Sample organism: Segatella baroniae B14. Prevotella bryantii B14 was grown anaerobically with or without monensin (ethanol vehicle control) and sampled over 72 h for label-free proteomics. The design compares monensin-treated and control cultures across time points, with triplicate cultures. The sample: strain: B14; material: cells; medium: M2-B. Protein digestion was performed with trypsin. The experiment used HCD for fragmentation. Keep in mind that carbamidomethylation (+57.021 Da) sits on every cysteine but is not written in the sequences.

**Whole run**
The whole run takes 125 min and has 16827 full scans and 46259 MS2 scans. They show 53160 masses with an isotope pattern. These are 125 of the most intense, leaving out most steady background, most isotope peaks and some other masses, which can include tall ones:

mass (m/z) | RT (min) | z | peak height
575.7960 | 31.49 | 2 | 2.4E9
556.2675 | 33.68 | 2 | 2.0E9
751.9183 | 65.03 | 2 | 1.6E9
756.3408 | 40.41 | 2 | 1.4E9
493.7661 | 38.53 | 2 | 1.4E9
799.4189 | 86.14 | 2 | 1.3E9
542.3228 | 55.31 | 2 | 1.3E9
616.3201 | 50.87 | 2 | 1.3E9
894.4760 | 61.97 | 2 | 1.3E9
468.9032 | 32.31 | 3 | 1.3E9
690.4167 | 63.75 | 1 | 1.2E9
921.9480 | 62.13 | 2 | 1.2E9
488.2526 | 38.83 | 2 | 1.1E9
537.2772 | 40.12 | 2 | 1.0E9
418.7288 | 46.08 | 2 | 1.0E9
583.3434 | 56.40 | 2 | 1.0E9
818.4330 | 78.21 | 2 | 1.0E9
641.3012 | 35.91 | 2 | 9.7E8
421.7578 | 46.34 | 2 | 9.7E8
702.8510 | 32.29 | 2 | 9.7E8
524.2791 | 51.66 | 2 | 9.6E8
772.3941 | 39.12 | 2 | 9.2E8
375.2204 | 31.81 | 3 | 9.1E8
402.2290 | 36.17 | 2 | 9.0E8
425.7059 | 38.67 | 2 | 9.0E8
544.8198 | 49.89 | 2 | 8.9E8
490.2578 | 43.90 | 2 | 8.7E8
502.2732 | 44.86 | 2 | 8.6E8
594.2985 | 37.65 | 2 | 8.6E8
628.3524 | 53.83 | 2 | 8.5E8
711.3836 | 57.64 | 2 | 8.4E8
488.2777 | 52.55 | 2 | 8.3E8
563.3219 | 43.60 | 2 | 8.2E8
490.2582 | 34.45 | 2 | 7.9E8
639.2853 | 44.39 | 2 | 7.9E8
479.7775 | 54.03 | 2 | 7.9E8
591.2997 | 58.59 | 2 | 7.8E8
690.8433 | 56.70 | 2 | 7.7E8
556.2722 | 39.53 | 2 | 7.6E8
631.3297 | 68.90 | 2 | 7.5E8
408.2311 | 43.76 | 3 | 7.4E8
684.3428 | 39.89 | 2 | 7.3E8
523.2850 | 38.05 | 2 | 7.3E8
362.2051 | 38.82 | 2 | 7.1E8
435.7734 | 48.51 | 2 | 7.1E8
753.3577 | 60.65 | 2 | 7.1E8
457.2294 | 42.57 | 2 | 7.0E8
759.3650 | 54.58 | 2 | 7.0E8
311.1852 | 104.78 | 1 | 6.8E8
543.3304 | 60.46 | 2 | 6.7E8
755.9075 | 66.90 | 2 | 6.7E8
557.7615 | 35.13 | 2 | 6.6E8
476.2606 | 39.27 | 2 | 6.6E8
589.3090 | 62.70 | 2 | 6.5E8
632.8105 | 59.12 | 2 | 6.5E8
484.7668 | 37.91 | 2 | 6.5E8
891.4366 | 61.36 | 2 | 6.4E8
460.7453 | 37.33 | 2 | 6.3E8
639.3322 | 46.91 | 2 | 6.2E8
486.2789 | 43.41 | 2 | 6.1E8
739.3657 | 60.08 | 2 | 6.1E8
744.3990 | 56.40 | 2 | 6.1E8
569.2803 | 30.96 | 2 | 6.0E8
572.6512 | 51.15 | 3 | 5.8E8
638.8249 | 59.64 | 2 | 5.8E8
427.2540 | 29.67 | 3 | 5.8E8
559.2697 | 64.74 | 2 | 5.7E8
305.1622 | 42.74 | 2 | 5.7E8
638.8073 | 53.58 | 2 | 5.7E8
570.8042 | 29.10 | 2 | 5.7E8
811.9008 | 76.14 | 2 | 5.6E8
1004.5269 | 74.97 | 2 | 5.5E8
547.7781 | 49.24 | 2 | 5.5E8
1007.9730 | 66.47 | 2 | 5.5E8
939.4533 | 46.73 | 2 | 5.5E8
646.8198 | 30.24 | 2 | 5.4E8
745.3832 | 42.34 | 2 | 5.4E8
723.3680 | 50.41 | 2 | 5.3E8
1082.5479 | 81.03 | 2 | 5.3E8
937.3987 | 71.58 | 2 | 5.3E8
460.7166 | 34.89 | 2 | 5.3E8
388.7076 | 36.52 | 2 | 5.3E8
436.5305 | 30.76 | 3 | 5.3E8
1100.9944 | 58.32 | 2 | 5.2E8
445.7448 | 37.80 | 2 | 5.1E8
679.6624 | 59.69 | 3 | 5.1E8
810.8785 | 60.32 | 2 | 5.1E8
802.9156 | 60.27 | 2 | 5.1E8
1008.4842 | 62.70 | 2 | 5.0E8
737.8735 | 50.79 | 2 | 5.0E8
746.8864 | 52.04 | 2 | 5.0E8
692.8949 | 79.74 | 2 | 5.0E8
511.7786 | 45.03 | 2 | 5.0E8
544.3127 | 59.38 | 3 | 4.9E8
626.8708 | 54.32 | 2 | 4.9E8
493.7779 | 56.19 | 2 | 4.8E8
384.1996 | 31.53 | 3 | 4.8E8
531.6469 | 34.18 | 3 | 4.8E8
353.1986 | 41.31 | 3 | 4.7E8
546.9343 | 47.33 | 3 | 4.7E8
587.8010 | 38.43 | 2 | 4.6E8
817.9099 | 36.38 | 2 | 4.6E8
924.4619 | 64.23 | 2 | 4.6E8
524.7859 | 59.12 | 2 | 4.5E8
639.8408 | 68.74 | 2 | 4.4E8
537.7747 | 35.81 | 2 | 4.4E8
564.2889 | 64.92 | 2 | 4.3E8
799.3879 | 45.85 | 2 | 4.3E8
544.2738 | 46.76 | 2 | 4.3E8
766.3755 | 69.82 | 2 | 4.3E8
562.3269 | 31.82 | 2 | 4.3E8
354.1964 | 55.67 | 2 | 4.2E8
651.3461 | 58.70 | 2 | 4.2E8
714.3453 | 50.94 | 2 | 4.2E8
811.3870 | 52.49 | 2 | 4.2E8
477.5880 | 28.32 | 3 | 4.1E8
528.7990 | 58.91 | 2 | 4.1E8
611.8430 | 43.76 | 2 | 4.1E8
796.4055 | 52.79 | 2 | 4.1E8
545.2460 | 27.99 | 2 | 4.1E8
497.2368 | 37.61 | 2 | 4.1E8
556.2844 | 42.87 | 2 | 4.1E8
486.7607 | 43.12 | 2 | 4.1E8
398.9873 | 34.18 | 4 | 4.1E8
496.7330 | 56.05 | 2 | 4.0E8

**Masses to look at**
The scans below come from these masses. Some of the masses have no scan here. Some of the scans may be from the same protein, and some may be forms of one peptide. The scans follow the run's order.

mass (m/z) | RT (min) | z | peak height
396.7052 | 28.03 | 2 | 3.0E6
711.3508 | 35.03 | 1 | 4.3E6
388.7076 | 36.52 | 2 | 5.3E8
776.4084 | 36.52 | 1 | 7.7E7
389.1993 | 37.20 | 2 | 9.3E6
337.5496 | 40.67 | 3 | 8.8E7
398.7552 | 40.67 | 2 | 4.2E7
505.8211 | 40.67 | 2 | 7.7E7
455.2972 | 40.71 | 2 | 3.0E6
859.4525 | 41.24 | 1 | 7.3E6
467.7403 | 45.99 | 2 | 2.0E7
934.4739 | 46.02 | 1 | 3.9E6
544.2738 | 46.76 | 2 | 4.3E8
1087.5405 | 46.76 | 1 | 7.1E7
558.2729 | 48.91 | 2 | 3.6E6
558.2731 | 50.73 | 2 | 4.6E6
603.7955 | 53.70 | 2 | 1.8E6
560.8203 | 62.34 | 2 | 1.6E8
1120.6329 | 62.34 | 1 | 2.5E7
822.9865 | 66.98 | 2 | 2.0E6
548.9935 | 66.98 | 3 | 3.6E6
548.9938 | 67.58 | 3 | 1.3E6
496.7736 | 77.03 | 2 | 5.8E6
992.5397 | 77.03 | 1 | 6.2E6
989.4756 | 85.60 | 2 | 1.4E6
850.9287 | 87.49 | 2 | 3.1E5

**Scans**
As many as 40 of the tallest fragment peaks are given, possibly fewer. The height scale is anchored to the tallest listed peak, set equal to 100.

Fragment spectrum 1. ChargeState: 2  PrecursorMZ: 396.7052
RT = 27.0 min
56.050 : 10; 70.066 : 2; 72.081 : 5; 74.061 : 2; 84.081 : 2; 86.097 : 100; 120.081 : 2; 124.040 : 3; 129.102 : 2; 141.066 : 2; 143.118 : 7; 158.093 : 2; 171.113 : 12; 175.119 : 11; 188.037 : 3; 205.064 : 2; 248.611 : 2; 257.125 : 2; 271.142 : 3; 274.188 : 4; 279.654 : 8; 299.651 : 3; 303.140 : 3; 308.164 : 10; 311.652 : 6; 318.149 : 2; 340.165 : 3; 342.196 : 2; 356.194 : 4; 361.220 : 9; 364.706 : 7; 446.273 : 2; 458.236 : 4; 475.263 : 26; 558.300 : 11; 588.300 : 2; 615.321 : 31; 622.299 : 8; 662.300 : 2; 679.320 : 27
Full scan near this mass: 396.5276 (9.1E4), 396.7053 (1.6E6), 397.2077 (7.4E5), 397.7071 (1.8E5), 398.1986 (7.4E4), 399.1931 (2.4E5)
Possible identities:
1. LGM(+15.99)NSVR | near certain
Source protein: TonB-dependent receptor, plug (PBR_0363, D8DY14, Segatella baroniae)
Labelled peaks: 86.097 (Imm-L/I); 615.321 (y6-64); 679.320 (y6); 475.263 (y4); 171.113 (b2); 558.300 (y5-64); 175.119 (y1); 308.164 (y6-64(2+)); 361.220 (y3); 622.299 (y5); 279.654 (y5-64(2+)); 143.118 (a2); 364.706 (prec-64(2+)); 311.652 (y5(2+)); 72.081 (Imm-V); 274.188 (y2); 458.236 (y4-17); 303.140 (y5-17(2+)); 340.165 (y6(2+)); 205.064 (int(GM(+15.99))); 158.093 (y1-17); 318.149 (b3); 662.300 (y6-17)

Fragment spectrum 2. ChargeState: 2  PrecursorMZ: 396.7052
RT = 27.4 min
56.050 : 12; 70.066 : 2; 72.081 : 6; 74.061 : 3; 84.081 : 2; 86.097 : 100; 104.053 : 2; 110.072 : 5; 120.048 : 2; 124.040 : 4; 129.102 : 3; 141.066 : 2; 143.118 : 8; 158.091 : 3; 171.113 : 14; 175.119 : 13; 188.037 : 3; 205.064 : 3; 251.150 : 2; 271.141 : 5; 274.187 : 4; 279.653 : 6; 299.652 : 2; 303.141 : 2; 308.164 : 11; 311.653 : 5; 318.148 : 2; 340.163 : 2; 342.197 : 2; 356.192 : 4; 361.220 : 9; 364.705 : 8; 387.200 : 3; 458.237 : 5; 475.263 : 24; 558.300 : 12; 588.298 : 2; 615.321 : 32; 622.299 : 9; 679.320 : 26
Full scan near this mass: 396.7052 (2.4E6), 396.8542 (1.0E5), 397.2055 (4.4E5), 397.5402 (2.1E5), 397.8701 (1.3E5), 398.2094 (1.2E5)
The same precursor as scan 1 and at about the same time. Recurring here: that scan's y1, y2, y3, y4, y5, y5(2+), y6 and y6(2+).
Possible identities:
1. LGM(+15.99)NSVR | near certain
Source protein: TonB-dependent receptor, plug (PBR_0363, D8DY14, Segatella baroniae)
Labelled peaks: 86.097 (Imm-L/I); 615.321 (y6-64); 679.320 (y6); 475.263 (y4); 171.113 (b2); 175.119 (y1); 558.300 (y5-64); 308.164 (y6-64(2+)); 622.299 (y5); 361.220 (y3); 364.705 (prec-64(2+)); 143.118 (a2); 72.081 (Imm-V); 279.653 (y5-64(2+)); 311.653 (y5(2+)); 458.237 (y4-17); 274.187 (y2); 158.091 (y1-17); 205.064 (int(GM(+15.99))); 303.141 (y5-17(2+)); 318.148 (b3); 340.163 (y6(2+)); 104.053 (Imm-M)

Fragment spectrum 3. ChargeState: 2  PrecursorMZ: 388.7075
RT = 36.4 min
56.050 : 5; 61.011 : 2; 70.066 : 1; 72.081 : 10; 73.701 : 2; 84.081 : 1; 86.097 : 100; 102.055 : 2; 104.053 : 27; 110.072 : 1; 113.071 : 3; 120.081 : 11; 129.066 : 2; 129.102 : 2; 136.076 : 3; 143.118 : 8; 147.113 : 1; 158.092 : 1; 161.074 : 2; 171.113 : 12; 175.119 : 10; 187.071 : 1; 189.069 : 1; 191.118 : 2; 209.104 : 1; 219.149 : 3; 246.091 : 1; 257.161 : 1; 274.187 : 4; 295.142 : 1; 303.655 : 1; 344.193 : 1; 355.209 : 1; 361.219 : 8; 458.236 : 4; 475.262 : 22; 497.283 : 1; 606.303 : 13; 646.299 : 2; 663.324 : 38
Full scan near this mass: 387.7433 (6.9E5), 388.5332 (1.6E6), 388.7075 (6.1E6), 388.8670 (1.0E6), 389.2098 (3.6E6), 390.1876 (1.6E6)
Against scan 1, the neutral mass is about 16.00 Da lighter. Shared peaks include scan 1's b2, y1, y2, y3 and y4. Moved by the same mass, divided by the ion's charge: scan 1's y5 to 606.303, y5(2+) to 303.655, y6 to 663.324.
Possible identities:
1. LGMNSVR | near certain
Source protein: TonB-dependent receptor, plug (PBR_0363, D8DY14, Segatella baroniae)
Labelled peaks: 86.097 (Imm-L/I); 663.324 (y6); 104.053 (Imm-M); 475.262 (y4); 606.303 (y5); 171.113 (b2); 72.081 (Imm-V); 175.119 (y1); 361.219 (y3); 143.118 (a2); 458.236 (y4-17); 274.187 (y2); 161.074 (int(GM-28)); 646.299 (y6-17); 303.655 (y5(2+)); 189.069 (int(GM)); 158.092 (y1-17); 246.091 (int(MN)); 257.161 (y2-17); 344.193 (y3-17); 295.142 (y5-17(2+))

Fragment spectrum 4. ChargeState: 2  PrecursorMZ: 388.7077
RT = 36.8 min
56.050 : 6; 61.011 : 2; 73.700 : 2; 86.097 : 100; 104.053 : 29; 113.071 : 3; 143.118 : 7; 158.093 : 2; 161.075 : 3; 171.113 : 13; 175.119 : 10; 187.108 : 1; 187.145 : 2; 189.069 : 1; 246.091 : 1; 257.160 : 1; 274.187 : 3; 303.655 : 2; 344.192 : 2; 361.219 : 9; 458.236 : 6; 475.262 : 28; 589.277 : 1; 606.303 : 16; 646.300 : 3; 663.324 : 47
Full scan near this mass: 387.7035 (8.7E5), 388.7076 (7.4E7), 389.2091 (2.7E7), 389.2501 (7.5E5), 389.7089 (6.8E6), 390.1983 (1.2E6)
The same precursor as scan 3 and at about the same time. Recurring here: that scan's b2, y1, y2, y3, y4, y5, y5(2+) and y6.
Possible identities:
1. LGMNSVR | near certain
Source protein: TonB-dependent receptor, plug (PBR_0363, D8DY14, Segatella baroniae)
Labelled peaks: 86.097 (Imm-L/I); 663.324 (y6); 104.053 (Imm-M); 475.262 (y4); 606.303 (y5); 171.113 (b2); 175.119 (y1); 361.219 (y3); 143.118 (a2); 458.236 (y4-17); 161.075 (int(GM-28)); 274.187 (y2); 646.300 (y6-17); 158.093 (y1-17); 303.655 (y5(2+)); 344.192 (y3-17); 189.069 (int(GM)); 257.160 (y2-17); 246.091 (int(MN)); 589.277 (y5-17); 187.108 (int(SV))

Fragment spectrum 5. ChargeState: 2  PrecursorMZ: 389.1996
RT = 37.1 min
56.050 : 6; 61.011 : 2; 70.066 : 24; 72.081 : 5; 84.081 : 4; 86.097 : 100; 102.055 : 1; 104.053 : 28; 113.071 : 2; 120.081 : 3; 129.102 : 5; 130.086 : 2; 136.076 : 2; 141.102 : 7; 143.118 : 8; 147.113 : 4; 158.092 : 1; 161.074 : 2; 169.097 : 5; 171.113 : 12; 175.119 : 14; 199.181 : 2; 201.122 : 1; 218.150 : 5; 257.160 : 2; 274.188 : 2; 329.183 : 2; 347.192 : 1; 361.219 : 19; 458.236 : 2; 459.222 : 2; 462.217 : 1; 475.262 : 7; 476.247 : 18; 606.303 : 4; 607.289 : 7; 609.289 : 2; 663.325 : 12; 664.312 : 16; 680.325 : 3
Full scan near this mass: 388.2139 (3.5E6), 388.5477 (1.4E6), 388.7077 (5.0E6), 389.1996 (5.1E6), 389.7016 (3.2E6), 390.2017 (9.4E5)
Against scan 4, this peptide measures about 0.98 Da heavier. The peaks in common include that scan's b2, y1, y2 and y3. Moved by the same mass: that scan's y4 to 476.247, y5 to 607.289, y6 to 664.312.
Possible identities:
1. LGMN(+0.98)SVR | near certain
Source protein: TonB-dependent receptor, plug (PBR_0363, D8DY14, Segatella baroniae)
Labelled peaks: 86.097 (Imm-L/I); 104.053 (Imm-M); 361.219 (y3); 476.247 (y4); 664.312 (y6); 175.119 (y1); 171.113 (b2); 143.118 (a2); 607.289 (y5); 72.081 (Imm-V); 459.222 (y4-17); 458.236 (y4-18); 274.188 (y2); 257.160 (y2-17); 158.092 (y1-17)

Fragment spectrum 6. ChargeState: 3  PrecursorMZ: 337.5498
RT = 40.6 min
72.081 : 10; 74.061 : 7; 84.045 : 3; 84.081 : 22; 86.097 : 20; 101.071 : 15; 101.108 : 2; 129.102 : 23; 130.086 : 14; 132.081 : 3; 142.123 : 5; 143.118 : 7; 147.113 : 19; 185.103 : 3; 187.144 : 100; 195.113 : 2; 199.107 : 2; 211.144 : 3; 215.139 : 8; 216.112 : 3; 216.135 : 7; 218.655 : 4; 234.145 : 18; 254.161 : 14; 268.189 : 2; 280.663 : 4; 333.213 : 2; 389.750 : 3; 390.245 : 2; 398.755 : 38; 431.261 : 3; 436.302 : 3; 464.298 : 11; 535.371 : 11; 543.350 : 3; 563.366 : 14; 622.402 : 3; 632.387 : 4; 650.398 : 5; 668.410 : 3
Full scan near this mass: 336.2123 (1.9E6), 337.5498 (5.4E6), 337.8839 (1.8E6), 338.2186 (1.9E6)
Possible identities:
1. TLPRPLVSK | near certain
Source protein: TonB-dependent receptor, plug (PBR_0363, D8DY14, Segatella baroniae)
Labelled peaks: 187.144 (a2); 398.755 (y7(2+)); 129.102 (y1-18); 84.081 (Imm-K-17); 86.097 (Imm-L/I); 147.113 (y1); 234.145 (y2); 130.086 (y1-17); 563.366 (int(PRPLV)); 254.161 (int(PR)); 464.298 (int(LPRP)); 72.081 (Imm-V); 215.139 (b2); 216.135 (y2-18); 74.061 (y1(2+)); 650.398 (int(PRPLVS)); 543.350 (y5); 211.144 (int(LP)); 389.750 (y7-18(2+)); 390.245 (y7-17(2+)); 101.108 (Imm-K); 333.213 (y3)

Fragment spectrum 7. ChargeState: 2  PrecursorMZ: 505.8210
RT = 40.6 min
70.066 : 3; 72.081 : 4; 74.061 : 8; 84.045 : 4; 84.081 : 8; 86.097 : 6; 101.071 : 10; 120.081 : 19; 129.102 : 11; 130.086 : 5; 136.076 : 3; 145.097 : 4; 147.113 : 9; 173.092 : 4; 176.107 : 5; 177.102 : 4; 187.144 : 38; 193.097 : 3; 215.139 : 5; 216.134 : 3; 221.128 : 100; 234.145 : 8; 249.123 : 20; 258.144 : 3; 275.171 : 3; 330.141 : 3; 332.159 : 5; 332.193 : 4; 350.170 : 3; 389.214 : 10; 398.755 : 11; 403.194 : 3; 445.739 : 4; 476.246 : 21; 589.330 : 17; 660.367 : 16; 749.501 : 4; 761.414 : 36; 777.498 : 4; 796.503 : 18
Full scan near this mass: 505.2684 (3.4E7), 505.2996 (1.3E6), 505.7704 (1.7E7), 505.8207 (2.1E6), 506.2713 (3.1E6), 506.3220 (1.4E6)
Possible identities:
1. TLPRPLVSK | toss-up
Source protein: TonB-dependent receptor, plug (PBR_0363, D8DY14, Segatella baroniae), if the peptide is right
Labelled peaks: 187.144 (a2); 796.503 (y7); 129.102 (y1-18); 398.755 (y7(2+)); 147.113 (y1); 234.145 (y2); 84.081 (Imm-K-17); 74.061 (a1); 86.097 (Imm-L/I); 130.086 (y1-17); 215.139 (b2); 777.498 (b7); 749.501 (a7); 72.081 (Imm-V); 216.134 (y2-18); 70.066 (Imm-P)

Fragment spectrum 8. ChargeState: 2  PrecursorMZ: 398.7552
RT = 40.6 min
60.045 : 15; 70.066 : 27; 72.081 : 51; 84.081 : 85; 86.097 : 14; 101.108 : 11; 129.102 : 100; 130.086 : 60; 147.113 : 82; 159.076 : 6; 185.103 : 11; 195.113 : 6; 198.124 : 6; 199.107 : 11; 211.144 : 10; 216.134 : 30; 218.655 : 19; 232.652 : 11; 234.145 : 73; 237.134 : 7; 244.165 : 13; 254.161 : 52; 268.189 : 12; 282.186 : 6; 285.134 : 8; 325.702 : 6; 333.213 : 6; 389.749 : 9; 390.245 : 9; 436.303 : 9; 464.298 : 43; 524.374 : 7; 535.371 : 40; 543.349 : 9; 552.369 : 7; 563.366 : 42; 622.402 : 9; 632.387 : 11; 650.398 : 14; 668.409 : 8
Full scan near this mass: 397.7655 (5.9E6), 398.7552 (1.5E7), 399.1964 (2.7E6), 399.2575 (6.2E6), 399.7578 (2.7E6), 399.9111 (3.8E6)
Compared with scan 6, this peptide measures about 214.13 Da lighter. The two peak together, so the shorter may have broken off the longer in the ion source. Shared peaks include scan 6's y1, y2, y3 and y5.
Possible identities:
1. PRPLVSK | very likely
Source protein: TonB-dependent receptor, plug (PBR_0363, D8DY14, Segatella baroniae)
Labelled peaks: 129.102 (y1-18); 84.081 (Imm-K-17); 147.113 (y1); 234.145 (y2); 130.086 (y1-17); 254.161 (b2); 72.081 (Imm-V); 464.298 (b4); 563.366 (b5); 535.371 (a5); 216.134 (y2-18); 70.066 (Imm-P); 60.045 (Imm-S); 86.097 (Imm-L/I); 650.398 (b6); 101.108 (Imm-K); 632.387 (b6-18); 232.652 (b4(2+)); 211.144 (int(PL)); 436.303 (a4); 543.349 (y5); 390.245 (prec-17(2+)); 389.749 (prec-18(2+)); 622.402 (a6); 237.134 (b2-17); 333.213 (y3); 282.186 (b5(2+)); 325.702 (b6(2+))

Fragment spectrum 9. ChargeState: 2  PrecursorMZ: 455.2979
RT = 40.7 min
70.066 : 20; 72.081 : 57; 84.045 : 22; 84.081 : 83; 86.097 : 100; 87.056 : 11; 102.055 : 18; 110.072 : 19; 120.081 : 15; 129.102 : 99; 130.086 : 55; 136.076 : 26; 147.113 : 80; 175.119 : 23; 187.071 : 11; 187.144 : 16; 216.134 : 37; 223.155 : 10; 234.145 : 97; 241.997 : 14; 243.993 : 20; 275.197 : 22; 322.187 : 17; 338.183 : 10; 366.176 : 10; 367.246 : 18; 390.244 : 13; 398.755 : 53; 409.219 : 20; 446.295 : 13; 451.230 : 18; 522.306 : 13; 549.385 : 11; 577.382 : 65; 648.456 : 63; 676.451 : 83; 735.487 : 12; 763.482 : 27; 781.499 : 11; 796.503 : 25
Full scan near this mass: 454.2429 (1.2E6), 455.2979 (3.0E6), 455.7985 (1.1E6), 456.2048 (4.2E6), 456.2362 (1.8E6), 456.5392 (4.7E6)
Against scan 6, this peptide measures about 101.05 Da lighter. Shared peaks include scan 6's y1, y2 and y7(2+).
Possible identities:
1. LPRPLVSK | near certain
Source protein: TonB-dependent receptor, plug (PBR_0363, D8DY14, Segatella baroniae)
Labelled peaks: 86.097 (Imm-L/I); 129.102 (y1-18); 234.145 (y2); 84.081 (Imm-K-17); 676.451 (b6); 147.113 (y1); 577.382 (b5); 648.456 (a6); 72.081 (Imm-V); 130.086 (y1-17); 398.755 (y7(2+)); 216.134 (y2-18); 763.482 (b7); 796.503 (y7); 70.066 (Imm-P); 367.246 (b3); 390.244 (y7-17(2+)); 446.295 (y4); 735.487 (a7); 549.385 (a5)

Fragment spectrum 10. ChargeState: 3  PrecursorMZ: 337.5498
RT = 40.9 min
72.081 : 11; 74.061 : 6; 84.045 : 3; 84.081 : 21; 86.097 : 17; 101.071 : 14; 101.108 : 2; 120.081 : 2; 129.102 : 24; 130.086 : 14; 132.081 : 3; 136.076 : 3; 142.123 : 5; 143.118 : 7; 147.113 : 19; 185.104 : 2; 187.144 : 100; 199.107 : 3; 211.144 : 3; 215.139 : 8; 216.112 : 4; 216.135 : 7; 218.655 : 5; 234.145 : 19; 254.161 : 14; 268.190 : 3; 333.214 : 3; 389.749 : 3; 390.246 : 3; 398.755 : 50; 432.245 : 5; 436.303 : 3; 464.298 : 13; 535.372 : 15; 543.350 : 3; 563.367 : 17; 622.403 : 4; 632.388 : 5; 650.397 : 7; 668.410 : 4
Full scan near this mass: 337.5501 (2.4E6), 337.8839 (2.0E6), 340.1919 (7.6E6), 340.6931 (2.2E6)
The same precursor as scan 6 and at about the same time. The peaks in common include that scan's b2, y1, y1(2+), y2, y3, y5 and y7(2+).
Possible identities:
1. TLPRPLVSK | near certain
Source protein: TonB-dependent receptor, plug (PBR_0363, D8DY14, Segatella baroniae)
Labelled peaks: 187.144 (a2); 398.755 (y7(2+)); 129.102 (y1-18); 84.081 (Imm-K-17); 147.113 (y1); 234.145 (y2); 86.097 (Imm-L/I); 563.367 (int(PRPLV)); 130.086 (y1-17); 254.161 (int(PR)); 464.298 (int(LPRP)); 72.081 (Imm-V); 215.139 (b2); 650.397 (int(PRPLVS)); 216.135 (y2-18); 74.061 (y1(2+)); 543.350 (y5); 390.246 (y7-17(2+)); 211.144 (int(LP)); 389.749 (y7-18(2+)); 333.214 (y3); 101.108 (Imm-K)

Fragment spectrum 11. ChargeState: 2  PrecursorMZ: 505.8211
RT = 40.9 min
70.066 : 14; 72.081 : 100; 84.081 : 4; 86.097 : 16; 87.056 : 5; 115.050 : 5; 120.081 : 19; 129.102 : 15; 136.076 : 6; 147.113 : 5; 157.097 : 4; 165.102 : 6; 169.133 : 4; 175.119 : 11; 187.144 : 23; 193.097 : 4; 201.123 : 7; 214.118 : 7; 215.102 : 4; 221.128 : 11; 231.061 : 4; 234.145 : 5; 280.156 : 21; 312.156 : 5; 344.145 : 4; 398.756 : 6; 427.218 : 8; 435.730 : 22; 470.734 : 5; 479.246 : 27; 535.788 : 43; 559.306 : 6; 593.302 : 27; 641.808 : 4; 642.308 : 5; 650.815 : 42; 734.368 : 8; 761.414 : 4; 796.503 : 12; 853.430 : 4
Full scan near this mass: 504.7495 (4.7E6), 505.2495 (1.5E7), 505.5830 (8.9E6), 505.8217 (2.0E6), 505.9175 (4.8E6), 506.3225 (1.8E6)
Possible identities:
1. TLPRPLVSK | toss-up
Source protein: TonB-dependent receptor, plug (PBR_0363, D8DY14, Segatella baroniae), if the peptide is right
Labelled peaks: 72.081 (Imm-V); 187.144 (a2); 86.097 (Imm-L/I); 129.102 (y1-18); 70.066 (Imm-P); 796.503 (y7); 398.756 (y7(2+)); 234.145 (y2); 147.113 (y1); 84.081 (Imm-K-17)

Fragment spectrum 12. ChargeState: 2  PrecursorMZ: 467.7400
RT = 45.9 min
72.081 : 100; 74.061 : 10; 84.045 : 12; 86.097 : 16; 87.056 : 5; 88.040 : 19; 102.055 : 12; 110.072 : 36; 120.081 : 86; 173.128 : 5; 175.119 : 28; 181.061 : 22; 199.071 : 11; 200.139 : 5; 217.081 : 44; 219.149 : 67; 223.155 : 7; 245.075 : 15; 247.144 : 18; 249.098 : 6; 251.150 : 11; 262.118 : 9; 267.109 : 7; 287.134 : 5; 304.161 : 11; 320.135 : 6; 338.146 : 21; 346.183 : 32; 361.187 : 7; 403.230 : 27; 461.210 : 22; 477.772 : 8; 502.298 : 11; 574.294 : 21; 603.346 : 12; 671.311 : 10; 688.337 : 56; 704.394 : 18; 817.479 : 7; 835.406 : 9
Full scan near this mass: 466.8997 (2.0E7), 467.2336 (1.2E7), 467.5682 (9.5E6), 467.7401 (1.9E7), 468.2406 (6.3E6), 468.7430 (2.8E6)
Possible identities:
1. VFNLDNGR | near certain
Source protein: TonB-dependent receptor, plug (PBR_0363, D8DY14, Segatella baroniae)
Labelled peaks: 72.081 (Imm-V); 120.081 (Imm-F); 219.149 (a2); 688.337 (y6); 346.183 (y3); 175.119 (y1); 461.210 (y4); 574.294 (y5); 88.040 (Imm-D); 247.144 (b2); 86.097 (Imm-L/I); 671.311 (y6-17); 835.406 (y7); 262.118 (int(FN)); 361.187 (b3); 87.056 (Imm-N)

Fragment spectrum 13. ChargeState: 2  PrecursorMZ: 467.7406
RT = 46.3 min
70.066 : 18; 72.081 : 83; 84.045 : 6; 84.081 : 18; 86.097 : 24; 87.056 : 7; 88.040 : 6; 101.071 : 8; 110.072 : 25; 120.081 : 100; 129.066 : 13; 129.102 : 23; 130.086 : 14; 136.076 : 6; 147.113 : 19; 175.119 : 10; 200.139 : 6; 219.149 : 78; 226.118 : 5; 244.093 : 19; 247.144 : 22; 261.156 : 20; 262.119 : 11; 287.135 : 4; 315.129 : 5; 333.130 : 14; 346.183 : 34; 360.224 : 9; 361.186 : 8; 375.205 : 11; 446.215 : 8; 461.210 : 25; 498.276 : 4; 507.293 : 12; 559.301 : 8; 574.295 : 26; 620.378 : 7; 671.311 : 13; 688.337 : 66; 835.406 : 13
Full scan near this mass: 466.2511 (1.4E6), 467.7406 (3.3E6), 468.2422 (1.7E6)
The same precursor as scan 12 and at about the same time. The peaks in common include scan 12's b2, b3, y1, y3, y4, y5, y6 and y7.
Possible identities:
1. VFNLDNGR | near certain
Source protein: TonB-dependent receptor, plug (PBR_0363, D8DY14, Segatella baroniae)
Labelled peaks: 120.081 (Imm-F); 72.081 (Imm-V); 219.149 (a2); 688.337 (y6); 346.183 (y3); 574.295 (y5); 461.210 (y4); 86.097 (Imm-L/I); 247.144 (b2); 671.311 (y6-17); 835.406 (y7); 262.119 (int(FN)); 375.205 (int(FNL)); 175.119 (y1); 361.186 (b3); 87.056 (Imm-N); 88.040 (Imm-D)

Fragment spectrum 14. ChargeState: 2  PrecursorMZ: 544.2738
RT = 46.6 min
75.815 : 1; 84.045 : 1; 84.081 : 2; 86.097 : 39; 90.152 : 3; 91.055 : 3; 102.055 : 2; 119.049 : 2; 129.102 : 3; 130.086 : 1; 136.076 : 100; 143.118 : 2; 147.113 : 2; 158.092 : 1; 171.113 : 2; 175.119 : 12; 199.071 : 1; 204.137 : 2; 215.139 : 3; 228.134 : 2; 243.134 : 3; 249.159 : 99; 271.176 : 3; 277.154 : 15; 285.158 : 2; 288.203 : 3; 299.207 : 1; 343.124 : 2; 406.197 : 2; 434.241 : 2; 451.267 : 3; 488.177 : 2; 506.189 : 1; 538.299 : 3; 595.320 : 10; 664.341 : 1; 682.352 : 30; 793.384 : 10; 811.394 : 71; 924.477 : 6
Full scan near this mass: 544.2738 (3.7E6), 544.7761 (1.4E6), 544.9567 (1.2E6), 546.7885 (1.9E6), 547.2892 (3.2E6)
Possible identities:
1. YIESGSYLR | near certain
Source protein: TonB-dependent receptor, plug (PBR_0363, D8DY14, Segatella baroniae)
Labelled peaks: 136.076 (Imm-Y); 249.159 (a2); 811.394 (y7); 86.097 (Imm-L/I); 682.352 (y6); 277.154 (b2); 175.119 (y1); 595.320 (y5); 793.384 (y7-18); 924.477 (y8); 451.267 (y3); 243.134 (int(IE)); 215.139 (int(IE-28)); 538.299 (y4); 288.203 (y2); 271.176 (y2-17); 434.241 (y3-17); 406.197 (b3); 102.055 (Imm-E); 158.092 (y1-17); 84.045 (Imm-E-18); 664.341 (y6-18)

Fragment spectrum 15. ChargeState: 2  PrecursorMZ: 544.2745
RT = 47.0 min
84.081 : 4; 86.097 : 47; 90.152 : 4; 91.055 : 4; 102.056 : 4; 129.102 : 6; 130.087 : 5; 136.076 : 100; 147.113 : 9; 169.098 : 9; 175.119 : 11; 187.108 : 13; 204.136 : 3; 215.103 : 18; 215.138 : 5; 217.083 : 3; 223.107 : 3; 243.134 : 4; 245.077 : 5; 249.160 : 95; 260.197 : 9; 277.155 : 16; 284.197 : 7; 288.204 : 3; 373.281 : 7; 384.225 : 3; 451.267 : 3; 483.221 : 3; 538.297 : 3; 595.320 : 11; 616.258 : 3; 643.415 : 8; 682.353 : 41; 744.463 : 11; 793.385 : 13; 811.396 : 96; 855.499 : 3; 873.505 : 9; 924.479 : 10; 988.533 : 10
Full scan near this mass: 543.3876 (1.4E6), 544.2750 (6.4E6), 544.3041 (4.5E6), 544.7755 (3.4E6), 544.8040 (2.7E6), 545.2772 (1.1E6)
The same precursor as scan 14 and at about the same time. Recurring here: scan 14's y1, y2, y3, y4, y5, y6, y7 and y8.
Possible identities:
1. YIESGSYLR | near certain
Source protein: TonB-dependent receptor, plug (PBR_0363, D8DY14, Segatella baroniae)
Labelled peaks: 136.076 (Imm-Y); 811.396 (y7); 249.160 (a2); 86.097 (Imm-L/I); 682.353 (y6); 277.155 (b2); 793.385 (y7-18); 595.320 (y5); 175.119 (y1); 924.479 (y8); 215.138 (int(IE-28)); 102.056 (Imm-E); 243.134 (int(IE)); 451.267 (y3); 288.204 (y2); 217.083 (int(ES)); 538.297 (y4)
Probable second peptide in the scan: VDETGNVLIK [z=2] - 147.113 (y1); 215.103 (b2); 260.197 (y2); 373.281 (y3); 616.258 (b6); 643.415 (y6); 744.463 (y7); 873.505 (y8); 988.533 (y9)

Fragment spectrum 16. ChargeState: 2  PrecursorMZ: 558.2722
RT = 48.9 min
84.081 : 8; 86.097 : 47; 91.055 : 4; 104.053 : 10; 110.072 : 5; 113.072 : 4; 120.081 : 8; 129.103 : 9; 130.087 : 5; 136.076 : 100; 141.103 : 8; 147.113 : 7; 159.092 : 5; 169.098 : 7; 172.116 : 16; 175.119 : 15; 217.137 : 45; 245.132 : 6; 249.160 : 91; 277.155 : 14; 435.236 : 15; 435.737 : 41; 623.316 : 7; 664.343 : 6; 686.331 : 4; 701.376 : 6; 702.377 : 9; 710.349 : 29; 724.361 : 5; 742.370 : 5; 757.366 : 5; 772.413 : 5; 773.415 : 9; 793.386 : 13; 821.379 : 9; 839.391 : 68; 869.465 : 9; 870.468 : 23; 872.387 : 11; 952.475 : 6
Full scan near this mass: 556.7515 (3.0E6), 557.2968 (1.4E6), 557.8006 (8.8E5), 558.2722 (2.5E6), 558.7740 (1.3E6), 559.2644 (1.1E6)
Compared with scan 15, the neutral mass is about 28.00 Da heavier. Shared peaks include scan 15's b2 and y1. Shifted by that mass: scan 15's y5 to 623.316, y6 to 710.349, y7 to 839.391, y8 to 952.475.
Possible identities:
1. YIESGS(+27.99)YLR | likely
Source protein: TonB-dependent receptor, plug (PBR_0363, D8DY14, Segatella baroniae), if the peptide is right
Labelled peaks: 136.076 (Imm-Y); 249.160 (a2); 839.391 (y7); 86.097 (Imm-L/I); 710.349 (y6); 175.119 (y1); 277.155 (b2); 821.379 (y7-18); 623.316 (y5); 952.475 (y8)

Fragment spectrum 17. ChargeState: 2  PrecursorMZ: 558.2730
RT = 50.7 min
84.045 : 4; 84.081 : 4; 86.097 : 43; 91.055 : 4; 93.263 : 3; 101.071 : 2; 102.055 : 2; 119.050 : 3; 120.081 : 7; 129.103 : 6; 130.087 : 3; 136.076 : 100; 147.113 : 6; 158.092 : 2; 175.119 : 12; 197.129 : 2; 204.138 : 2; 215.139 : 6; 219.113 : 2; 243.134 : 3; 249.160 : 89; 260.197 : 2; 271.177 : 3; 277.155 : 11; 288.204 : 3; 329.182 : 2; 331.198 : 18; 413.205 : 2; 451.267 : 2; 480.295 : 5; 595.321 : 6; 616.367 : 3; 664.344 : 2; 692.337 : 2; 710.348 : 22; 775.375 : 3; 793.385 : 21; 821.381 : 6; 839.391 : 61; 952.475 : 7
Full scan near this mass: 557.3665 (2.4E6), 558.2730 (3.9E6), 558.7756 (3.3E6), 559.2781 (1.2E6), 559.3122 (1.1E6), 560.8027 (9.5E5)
Relative to scan 15, this peptide measures about 28.00 Da heavier. Recurring here: that scan's b2, y1, y2, y3 and y5. Shifted by that mass: that scan's y6 to 710.348, y7 to 839.391, y8 to 952.475.
Possible identities:
1. YIES(+27.99)GSYLR | very likely
Source protein: TonB-dependent receptor, plug (PBR_0363, D8DY14, Segatella baroniae)
Labelled peaks: 136.076 (Imm-Y); 249.160 (a2); 839.391 (y7); 86.097 (Imm-L/I); 710.348 (y6); 175.119 (y1); 277.155 (b2); 952.475 (y8); 821.381 (y7-18); 215.139 (int(IE-28)); 595.321 (y5); 84.045 (Imm-E-18); 288.204 (y2); 243.134 (int(IE)); 271.177 (y2-17); 451.267 (y3); 692.337 (y6-18); 102.055 (Imm-E); 158.092 (y1-17)

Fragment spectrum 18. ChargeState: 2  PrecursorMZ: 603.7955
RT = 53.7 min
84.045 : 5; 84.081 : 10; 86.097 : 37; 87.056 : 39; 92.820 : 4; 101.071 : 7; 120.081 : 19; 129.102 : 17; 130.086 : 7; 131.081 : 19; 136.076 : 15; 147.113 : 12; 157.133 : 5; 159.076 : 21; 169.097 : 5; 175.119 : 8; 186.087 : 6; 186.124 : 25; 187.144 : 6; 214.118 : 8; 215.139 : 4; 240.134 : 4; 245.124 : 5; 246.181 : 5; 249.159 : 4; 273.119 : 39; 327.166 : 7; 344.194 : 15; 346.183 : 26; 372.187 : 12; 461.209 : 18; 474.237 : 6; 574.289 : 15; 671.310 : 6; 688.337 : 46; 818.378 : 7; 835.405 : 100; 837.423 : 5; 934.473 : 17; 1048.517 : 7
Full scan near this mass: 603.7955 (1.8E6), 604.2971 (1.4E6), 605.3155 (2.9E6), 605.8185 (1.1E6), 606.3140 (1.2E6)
Against scan 13, this peptide measures about 272.11 Da heavier. The peaks in common include scan 13's y1, y3, y4, y5, y6 and y7.
Possible identities:
1. SANVFNLDNGR | near certain
Source protein: TonB-dependent receptor, plug (PBR_0363, D8DY14, Segatella baroniae)
Labelled peaks: 835.405 (y7); 688.337 (y6); 87.056 (Imm-N); 273.119 (b3); 86.097 (Imm-L/I); 346.183 (y3); 186.124 (int(NV-28)); 159.076 (b2); 120.081 (Imm-F); 131.081 (a2); 461.209 (y4); 934.473 (y8); 574.289 (y5); 344.194 (a4); 372.187 (b4); 214.118 (int(NV)); 175.119 (y1); 1048.517 (y9); 818.378 (y7-17); 671.310 (y6-17); 186.087 (int(AN)); 245.124 (a3)

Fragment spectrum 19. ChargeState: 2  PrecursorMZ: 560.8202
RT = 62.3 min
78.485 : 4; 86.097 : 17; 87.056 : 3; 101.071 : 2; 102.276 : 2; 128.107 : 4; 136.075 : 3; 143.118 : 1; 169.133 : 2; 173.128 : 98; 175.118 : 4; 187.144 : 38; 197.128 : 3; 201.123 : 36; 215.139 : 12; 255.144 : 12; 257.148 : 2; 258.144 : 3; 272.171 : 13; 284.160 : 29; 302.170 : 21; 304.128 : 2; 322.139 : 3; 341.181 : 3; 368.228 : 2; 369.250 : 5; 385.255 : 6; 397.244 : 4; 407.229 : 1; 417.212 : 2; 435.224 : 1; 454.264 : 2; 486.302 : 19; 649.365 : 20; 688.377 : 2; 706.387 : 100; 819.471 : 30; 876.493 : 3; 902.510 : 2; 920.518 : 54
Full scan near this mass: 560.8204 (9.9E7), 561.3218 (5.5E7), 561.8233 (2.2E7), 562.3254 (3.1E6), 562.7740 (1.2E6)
Possible identities:
1. SITLGYTLPR | near certain
Source protein: TonB-dependent receptor, plug (PBR_0363, D8DY14, Segatella baroniae)
Labelled peaks: 706.387 (y6); 173.128 (a2); 920.518 (y8); 187.144 (int(IT-28)); 201.123 (b2); 819.471 (y7); 284.160 (b3-18); 302.170 (b3); 649.365 (y5); 486.302 (y4); 86.097 (Imm-L/I); 272.171 (y2); 255.144 (y2-17); 215.139 (int(IT)); 385.255 (y3); 397.244 (b4-18); 175.118 (y1); 322.139 (int(GYT)); 197.128 (int(IT-18)); 136.075 (Imm-Y); 688.377 (y6-18); 304.128 (int(GYT-18)); 902.510 (y8-18); 368.228 (y3-17); 454.264 (b5-18); 435.224 (int(TLGY))

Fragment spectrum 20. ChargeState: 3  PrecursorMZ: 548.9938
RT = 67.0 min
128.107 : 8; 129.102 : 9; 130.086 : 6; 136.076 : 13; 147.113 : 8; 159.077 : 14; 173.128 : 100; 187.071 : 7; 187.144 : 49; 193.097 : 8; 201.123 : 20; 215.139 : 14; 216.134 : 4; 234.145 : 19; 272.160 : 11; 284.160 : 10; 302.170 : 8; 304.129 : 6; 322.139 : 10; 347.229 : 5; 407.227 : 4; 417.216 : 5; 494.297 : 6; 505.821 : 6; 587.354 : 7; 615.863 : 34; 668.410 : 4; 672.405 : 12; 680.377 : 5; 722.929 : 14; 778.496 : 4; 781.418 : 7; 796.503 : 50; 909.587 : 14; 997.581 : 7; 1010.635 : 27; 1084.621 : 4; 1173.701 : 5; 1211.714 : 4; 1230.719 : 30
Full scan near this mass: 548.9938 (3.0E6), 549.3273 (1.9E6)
Relative to scan 19, this peptide measures about 524.33 Da heavier. The peaks in common include that scan's b2 and b3. Moved by the same mass: scan 19's y2 to 796.503 (y7 here), y3 to 909.587 (y8 here), y4 to 1010.635 (y9 here), y5 to 1173.701 (y10 here), y6 to 1230.719 (y11 here).
Possible identities:
1. SITLGYTLPRPLVSK | near certain
Source protein: TonB-dependent receptor, plug (PBR_0363, D8DY14, Segatella baroniae)
Labelled peaks: 173.128 (a2); 796.503 (y7); 615.863 (y11(2+)); 1230.719 (y11); 1010.635 (y9); 201.123 (b2); 234.145 (y2); 722.929 (y13(2+)); 215.139 (y4-17(2+)); 909.587 (y8); 136.076 (Imm-Y); 672.405 (y12(2+)); 272.160 (int(TLG)); 322.139 (int(GYT)); 284.160 (b3-18); 129.102 (y1-18); 147.113 (y1); 302.170 (b3); 587.354 (y10(2+)); 304.129 (int(GYT-18)); 130.086 (y1-17); 505.821 (y9(2+)); 1173.701 (y10); 216.134 (y2-18); 778.496 (y7-18); 1084.621 (b10-18)

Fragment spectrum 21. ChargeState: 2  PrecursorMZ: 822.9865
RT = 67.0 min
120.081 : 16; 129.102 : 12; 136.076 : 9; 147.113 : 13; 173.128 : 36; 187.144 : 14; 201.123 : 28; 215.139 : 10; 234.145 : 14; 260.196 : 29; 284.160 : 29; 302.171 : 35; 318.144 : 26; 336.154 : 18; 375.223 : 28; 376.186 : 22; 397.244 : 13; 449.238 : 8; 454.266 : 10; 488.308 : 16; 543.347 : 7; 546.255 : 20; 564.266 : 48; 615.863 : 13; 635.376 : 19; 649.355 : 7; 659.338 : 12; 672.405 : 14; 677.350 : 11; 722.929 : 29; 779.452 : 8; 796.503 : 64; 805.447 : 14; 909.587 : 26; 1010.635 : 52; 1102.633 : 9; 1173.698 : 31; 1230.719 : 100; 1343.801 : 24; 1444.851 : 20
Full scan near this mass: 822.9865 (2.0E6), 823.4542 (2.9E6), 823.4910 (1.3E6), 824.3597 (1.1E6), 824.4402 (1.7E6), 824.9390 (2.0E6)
Same neutral mass as scan 20, in a different charge state and at about the same time. Recurring here: scan 20's y7, y8, y9, y10, y11, y11(2+), y12(2+) and y13(2+).
Possible identities:
1. SITLGYTLPRPLVSK | near certain
Source protein: TonB-dependent receptor, plug (PBR_0363, D8DY14, Segatella baroniae)
Labelled peaks: 1230.719 (y11); 796.503 (y7); 1010.635 (y9); 173.128 (a2); 302.171 (b3); 1173.698 (y10); 284.160 (b3-18); 722.929 (y13(2+)); 201.123 (b2); 909.587 (y8); 1343.801 (y12); 1444.851 (y13); 187.144 (int(IT-28)); 672.405 (y12(2+)); 234.145 (y2); 147.113 (y1); 615.863 (y11(2+)); 397.244 (b4-18); 129.102 (y1-18); 215.139 (int(IT)); 454.266 (b5-18); 136.076 (Imm-Y); 1102.633 (b10); 543.347 (y5)

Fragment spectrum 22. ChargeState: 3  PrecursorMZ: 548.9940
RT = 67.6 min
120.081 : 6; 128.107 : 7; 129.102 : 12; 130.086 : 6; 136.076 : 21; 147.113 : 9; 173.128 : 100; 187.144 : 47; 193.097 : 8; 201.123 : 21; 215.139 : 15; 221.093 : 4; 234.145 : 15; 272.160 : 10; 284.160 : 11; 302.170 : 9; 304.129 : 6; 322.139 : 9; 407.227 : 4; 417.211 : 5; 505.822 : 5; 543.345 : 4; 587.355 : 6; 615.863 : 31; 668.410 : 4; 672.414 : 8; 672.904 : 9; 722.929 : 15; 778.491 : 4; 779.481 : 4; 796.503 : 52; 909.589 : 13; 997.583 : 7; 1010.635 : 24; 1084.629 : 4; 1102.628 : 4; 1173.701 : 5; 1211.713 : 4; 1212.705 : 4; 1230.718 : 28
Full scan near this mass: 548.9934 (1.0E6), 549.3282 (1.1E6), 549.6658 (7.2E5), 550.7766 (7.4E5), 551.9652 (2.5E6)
Same precursor as scan 20. The peaks in common include scan 20's y8, y9, y9(2+), y10, y10(2+), y11, y11(2+) and y13(2+).
Possible identities:
1. SITLGYTLPRPLVSK | near certain
Source protein: TonB-dependent receptor, plug (PBR_0363, D8DY14, Segatella baroniae)
Labelled peaks: 173.128 (a2); 796.503 (y7); 615.863 (y11(2+)); 1230.718 (y11); 1010.635 (y9); 201.123 (b2); 136.076 (Imm-Y); 722.929 (y13(2+)); 234.145 (y2); 215.139 (y4-17(2+)); 909.589 (y8); 129.102 (y1-18); 284.160 (b3-18); 272.160 (int(TLG)); 147.113 (y1); 322.139 (int(GYT)); 302.170 (b3); 193.097 (int(GY-28)); 130.086 (y1-17); 587.355 (y10(2+)); 304.129 (int(GYT-18)); 1173.701 (y10); 505.822 (y9(2+)); 1212.705 (y11-18); 1102.628 (b10); 221.093 (int(GY)); 778.491 (y7-18); 543.345 (y5)

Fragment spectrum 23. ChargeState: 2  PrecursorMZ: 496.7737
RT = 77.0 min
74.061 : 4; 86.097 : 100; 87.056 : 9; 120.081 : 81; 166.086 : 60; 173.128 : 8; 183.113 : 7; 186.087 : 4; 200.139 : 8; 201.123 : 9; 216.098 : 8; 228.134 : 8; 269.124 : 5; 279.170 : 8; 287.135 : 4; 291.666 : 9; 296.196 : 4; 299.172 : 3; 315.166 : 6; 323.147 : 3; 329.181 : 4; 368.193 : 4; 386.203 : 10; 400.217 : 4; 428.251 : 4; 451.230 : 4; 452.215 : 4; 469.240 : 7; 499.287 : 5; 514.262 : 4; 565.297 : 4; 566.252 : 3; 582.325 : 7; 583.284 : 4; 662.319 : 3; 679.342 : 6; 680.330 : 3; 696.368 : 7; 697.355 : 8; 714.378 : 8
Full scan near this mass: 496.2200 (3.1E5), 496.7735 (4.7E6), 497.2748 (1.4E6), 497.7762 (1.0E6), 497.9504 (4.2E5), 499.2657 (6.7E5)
Possible identities:
1. ISLNATNLF | near certain
Source protein: TonB-dependent receptor, plug (PBR_0363, D8DY14, Segatella baroniae)
Labelled peaks: 86.097 (Imm-L/I); 120.081 (Imm-F); 166.086 (y1); 386.203 (int(SLNA)); 201.123 (b2); 87.056 (Imm-N); 200.139 (int(LN-28)); 279.170 (y2); 228.134 (int(LN)); 697.355 (b7-17); 714.378 (b7); 173.128 (a2); 216.098 (int(TN)); 582.325 (b6-18); 696.368 (b7-18); 183.113 (b2-18); 679.342 (y6); 315.166 (int(SLN)); 269.124 (int(NAT-18)); 499.287 (b5); 186.087 (int(NA)); 329.181 (int(TNL)); 428.251 (b4); 74.061 (Imm-T); 287.135 (int(NAT)); 565.297 (y5); 400.217 (int(LNAT)); 296.196 (b3-18); 299.172 (int(LNA)); 662.319 (y6-17)

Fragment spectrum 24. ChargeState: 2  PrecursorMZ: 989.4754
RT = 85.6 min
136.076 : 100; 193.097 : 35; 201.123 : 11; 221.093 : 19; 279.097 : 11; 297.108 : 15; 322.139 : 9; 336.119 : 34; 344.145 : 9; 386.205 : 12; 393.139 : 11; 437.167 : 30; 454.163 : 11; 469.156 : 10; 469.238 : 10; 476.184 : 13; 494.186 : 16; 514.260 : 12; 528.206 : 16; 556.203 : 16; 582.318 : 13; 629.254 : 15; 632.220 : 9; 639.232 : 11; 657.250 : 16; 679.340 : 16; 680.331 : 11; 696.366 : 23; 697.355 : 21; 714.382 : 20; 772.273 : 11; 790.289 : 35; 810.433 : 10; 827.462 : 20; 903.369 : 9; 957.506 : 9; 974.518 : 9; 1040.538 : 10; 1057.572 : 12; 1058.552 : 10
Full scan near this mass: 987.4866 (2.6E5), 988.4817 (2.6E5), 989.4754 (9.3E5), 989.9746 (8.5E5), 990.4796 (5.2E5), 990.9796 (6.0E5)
Possible identities:
1. ISLNATNLFTITGYDGYD | near certain
Source protein: TonB-dependent receptor, plug (PBR_0363, D8DY14, Segatella baroniae)
Labelled peaks: 136.076 (Imm-Y); 193.097 (int(GY-28)); 790.289 (y7); 336.119 (y3-18); 437.167 (int(TGYD)); 696.366 (b7-18); 697.355 (b7-17); 714.382 (b7); 827.462 (b8); 221.093 (int(GY)); 297.108 (y2); 386.205 (int(SLNA)); 1057.572 (b10-18); 772.273 (y7-18); 393.139 (int(GYDG)); 279.097 (y2-18); 201.123 (b2); 810.433 (b8-17); 1058.552 (b10-17); 469.156 (y4); 903.369 (y8); 957.506 (b9-17); 632.220 (y5); 322.139 (int(TGY))

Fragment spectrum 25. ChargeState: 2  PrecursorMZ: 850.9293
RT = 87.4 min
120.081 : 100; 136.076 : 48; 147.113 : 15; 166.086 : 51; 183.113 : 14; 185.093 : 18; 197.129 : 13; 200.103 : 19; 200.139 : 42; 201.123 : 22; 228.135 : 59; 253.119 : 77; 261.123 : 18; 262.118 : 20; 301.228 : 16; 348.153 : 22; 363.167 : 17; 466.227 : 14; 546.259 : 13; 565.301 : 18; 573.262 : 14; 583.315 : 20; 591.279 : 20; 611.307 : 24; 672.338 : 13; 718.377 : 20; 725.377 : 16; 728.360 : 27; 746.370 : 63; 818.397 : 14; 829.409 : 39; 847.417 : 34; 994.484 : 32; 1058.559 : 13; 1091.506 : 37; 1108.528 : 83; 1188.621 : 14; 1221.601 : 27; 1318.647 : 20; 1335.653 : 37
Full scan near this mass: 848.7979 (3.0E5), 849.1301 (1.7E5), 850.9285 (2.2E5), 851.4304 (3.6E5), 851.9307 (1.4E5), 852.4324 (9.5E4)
Possible identities:
1. YPSPTTVTFNLNLSF | very likely
2. PYSPTTVTFNLNLSF | long shot
Two adjacent residues could be the other way round.
Source protein: TonB-dependent receptor, plug (PBR_0363, D8DY14, Segatella baroniae)
Labelled peaks under the best match: 120.081 (Imm-F); 1108.528 (b10); 253.119 (y2); 746.370 (b7); 228.135 (int(NL)); 166.086 (y1); 136.076 (Imm-Y); 200.139 (int(NL-28)); 829.409 (b8-18); 1335.653 (b12); 1091.506 (b10-17); 847.417 (b8); 994.484 (b9); 728.360 (b7-18); 1221.601 (b11); 201.123 (int(TV)); 348.153 (b3); 262.118 (int(FN)); 718.377 (a7); 185.093 (int(PS)); 261.123 (b2); 363.167 (int(TFN)); 183.113 (int(TV-18)); 546.259 (b5)

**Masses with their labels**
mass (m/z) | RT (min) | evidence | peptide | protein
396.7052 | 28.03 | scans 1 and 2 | LGM(+15.99)NSVR | TonB-dependent receptor, plug (D8DY14)
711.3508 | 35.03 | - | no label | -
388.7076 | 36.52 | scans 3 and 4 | LGMNSVR | TonB-dependent receptor, plug (D8DY14)
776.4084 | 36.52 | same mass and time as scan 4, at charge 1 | LGMNSVR | TonB-dependent receptor, plug (D8DY14)
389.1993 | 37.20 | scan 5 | LGMN(+0.98)SVR | TonB-dependent receptor, plug (D8DY14)
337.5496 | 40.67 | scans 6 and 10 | TLPRPLVSK | TonB-dependent receptor, plug (D8DY14)
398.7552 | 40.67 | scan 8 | PRPLVSK | TonB-dependent receptor, plug (D8DY14)
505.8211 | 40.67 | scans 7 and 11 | TLPRPLVSK (only a guess) | TonB-dependent receptor, plug (D8DY14), if the peptide is right
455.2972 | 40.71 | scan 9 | LPRPLVSK | TonB-dependent receptor, plug (D8DY14)
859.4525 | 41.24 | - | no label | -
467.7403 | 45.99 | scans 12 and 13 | VFNLDNGR | TonB-dependent receptor, plug (D8DY14)
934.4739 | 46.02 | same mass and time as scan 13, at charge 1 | VFNLDNGR | TonB-dependent receptor, plug (D8DY14)
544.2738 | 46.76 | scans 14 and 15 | YIESGSYLR | TonB-dependent receptor, plug (D8DY14)
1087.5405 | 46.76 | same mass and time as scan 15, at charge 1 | YIESGSYLR | TonB-dependent receptor, plug (D8DY14)
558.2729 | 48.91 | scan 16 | YIESGS(+27.99)YLR (uncertain) | TonB-dependent receptor, plug (D8DY14), if the peptide is right
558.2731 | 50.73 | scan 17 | YIES(+27.99)GSYLR | TonB-dependent receptor, plug (D8DY14)
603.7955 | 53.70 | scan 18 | SANVFNLDNGR | TonB-dependent receptor, plug (D8DY14)
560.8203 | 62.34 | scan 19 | SITLGYTLPR | TonB-dependent receptor, plug (D8DY14)
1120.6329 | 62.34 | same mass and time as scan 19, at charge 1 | SITLGYTLPR | TonB-dependent receptor, plug (D8DY14)
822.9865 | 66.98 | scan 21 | SITLGYTLPRPLVSK | TonB-dependent receptor, plug (D8DY14)
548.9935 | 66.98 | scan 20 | SITLGYTLPRPLVSK | TonB-dependent receptor, plug (D8DY14)
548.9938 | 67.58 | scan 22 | SITLGYTLPRPLVSK | TonB-dependent receptor, plug (D8DY14)
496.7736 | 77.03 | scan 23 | ISLNATNLF | TonB-dependent receptor, plug (D8DY14)
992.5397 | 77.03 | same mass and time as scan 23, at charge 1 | ISLNATNLF | TonB-dependent receptor, plug (D8DY14)
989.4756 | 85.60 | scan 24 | ISLNATNLFTITGYDGYD | TonB-dependent receptor, plug (D8DY14)
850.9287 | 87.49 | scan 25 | YPSPTTVTFNLNLSF | TonB-dependent receptor, plug (D8DY14)

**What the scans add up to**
- Scans 1, 2, 3, 4, 5, 6, 8, 9, 10, 12, 13, 14, 15, 17, 18, 19, 20, 21, 22, 23, 24 and 25: 12 peptides of TonB-dependent receptor, plug (PBR_0363, D8DY14, Segatella baroniae). These scans cover residues 1000-1008, 1011-1050 and 1059-1084 of its 1084 residues. Scans 7, 11 and 16 may belong here too.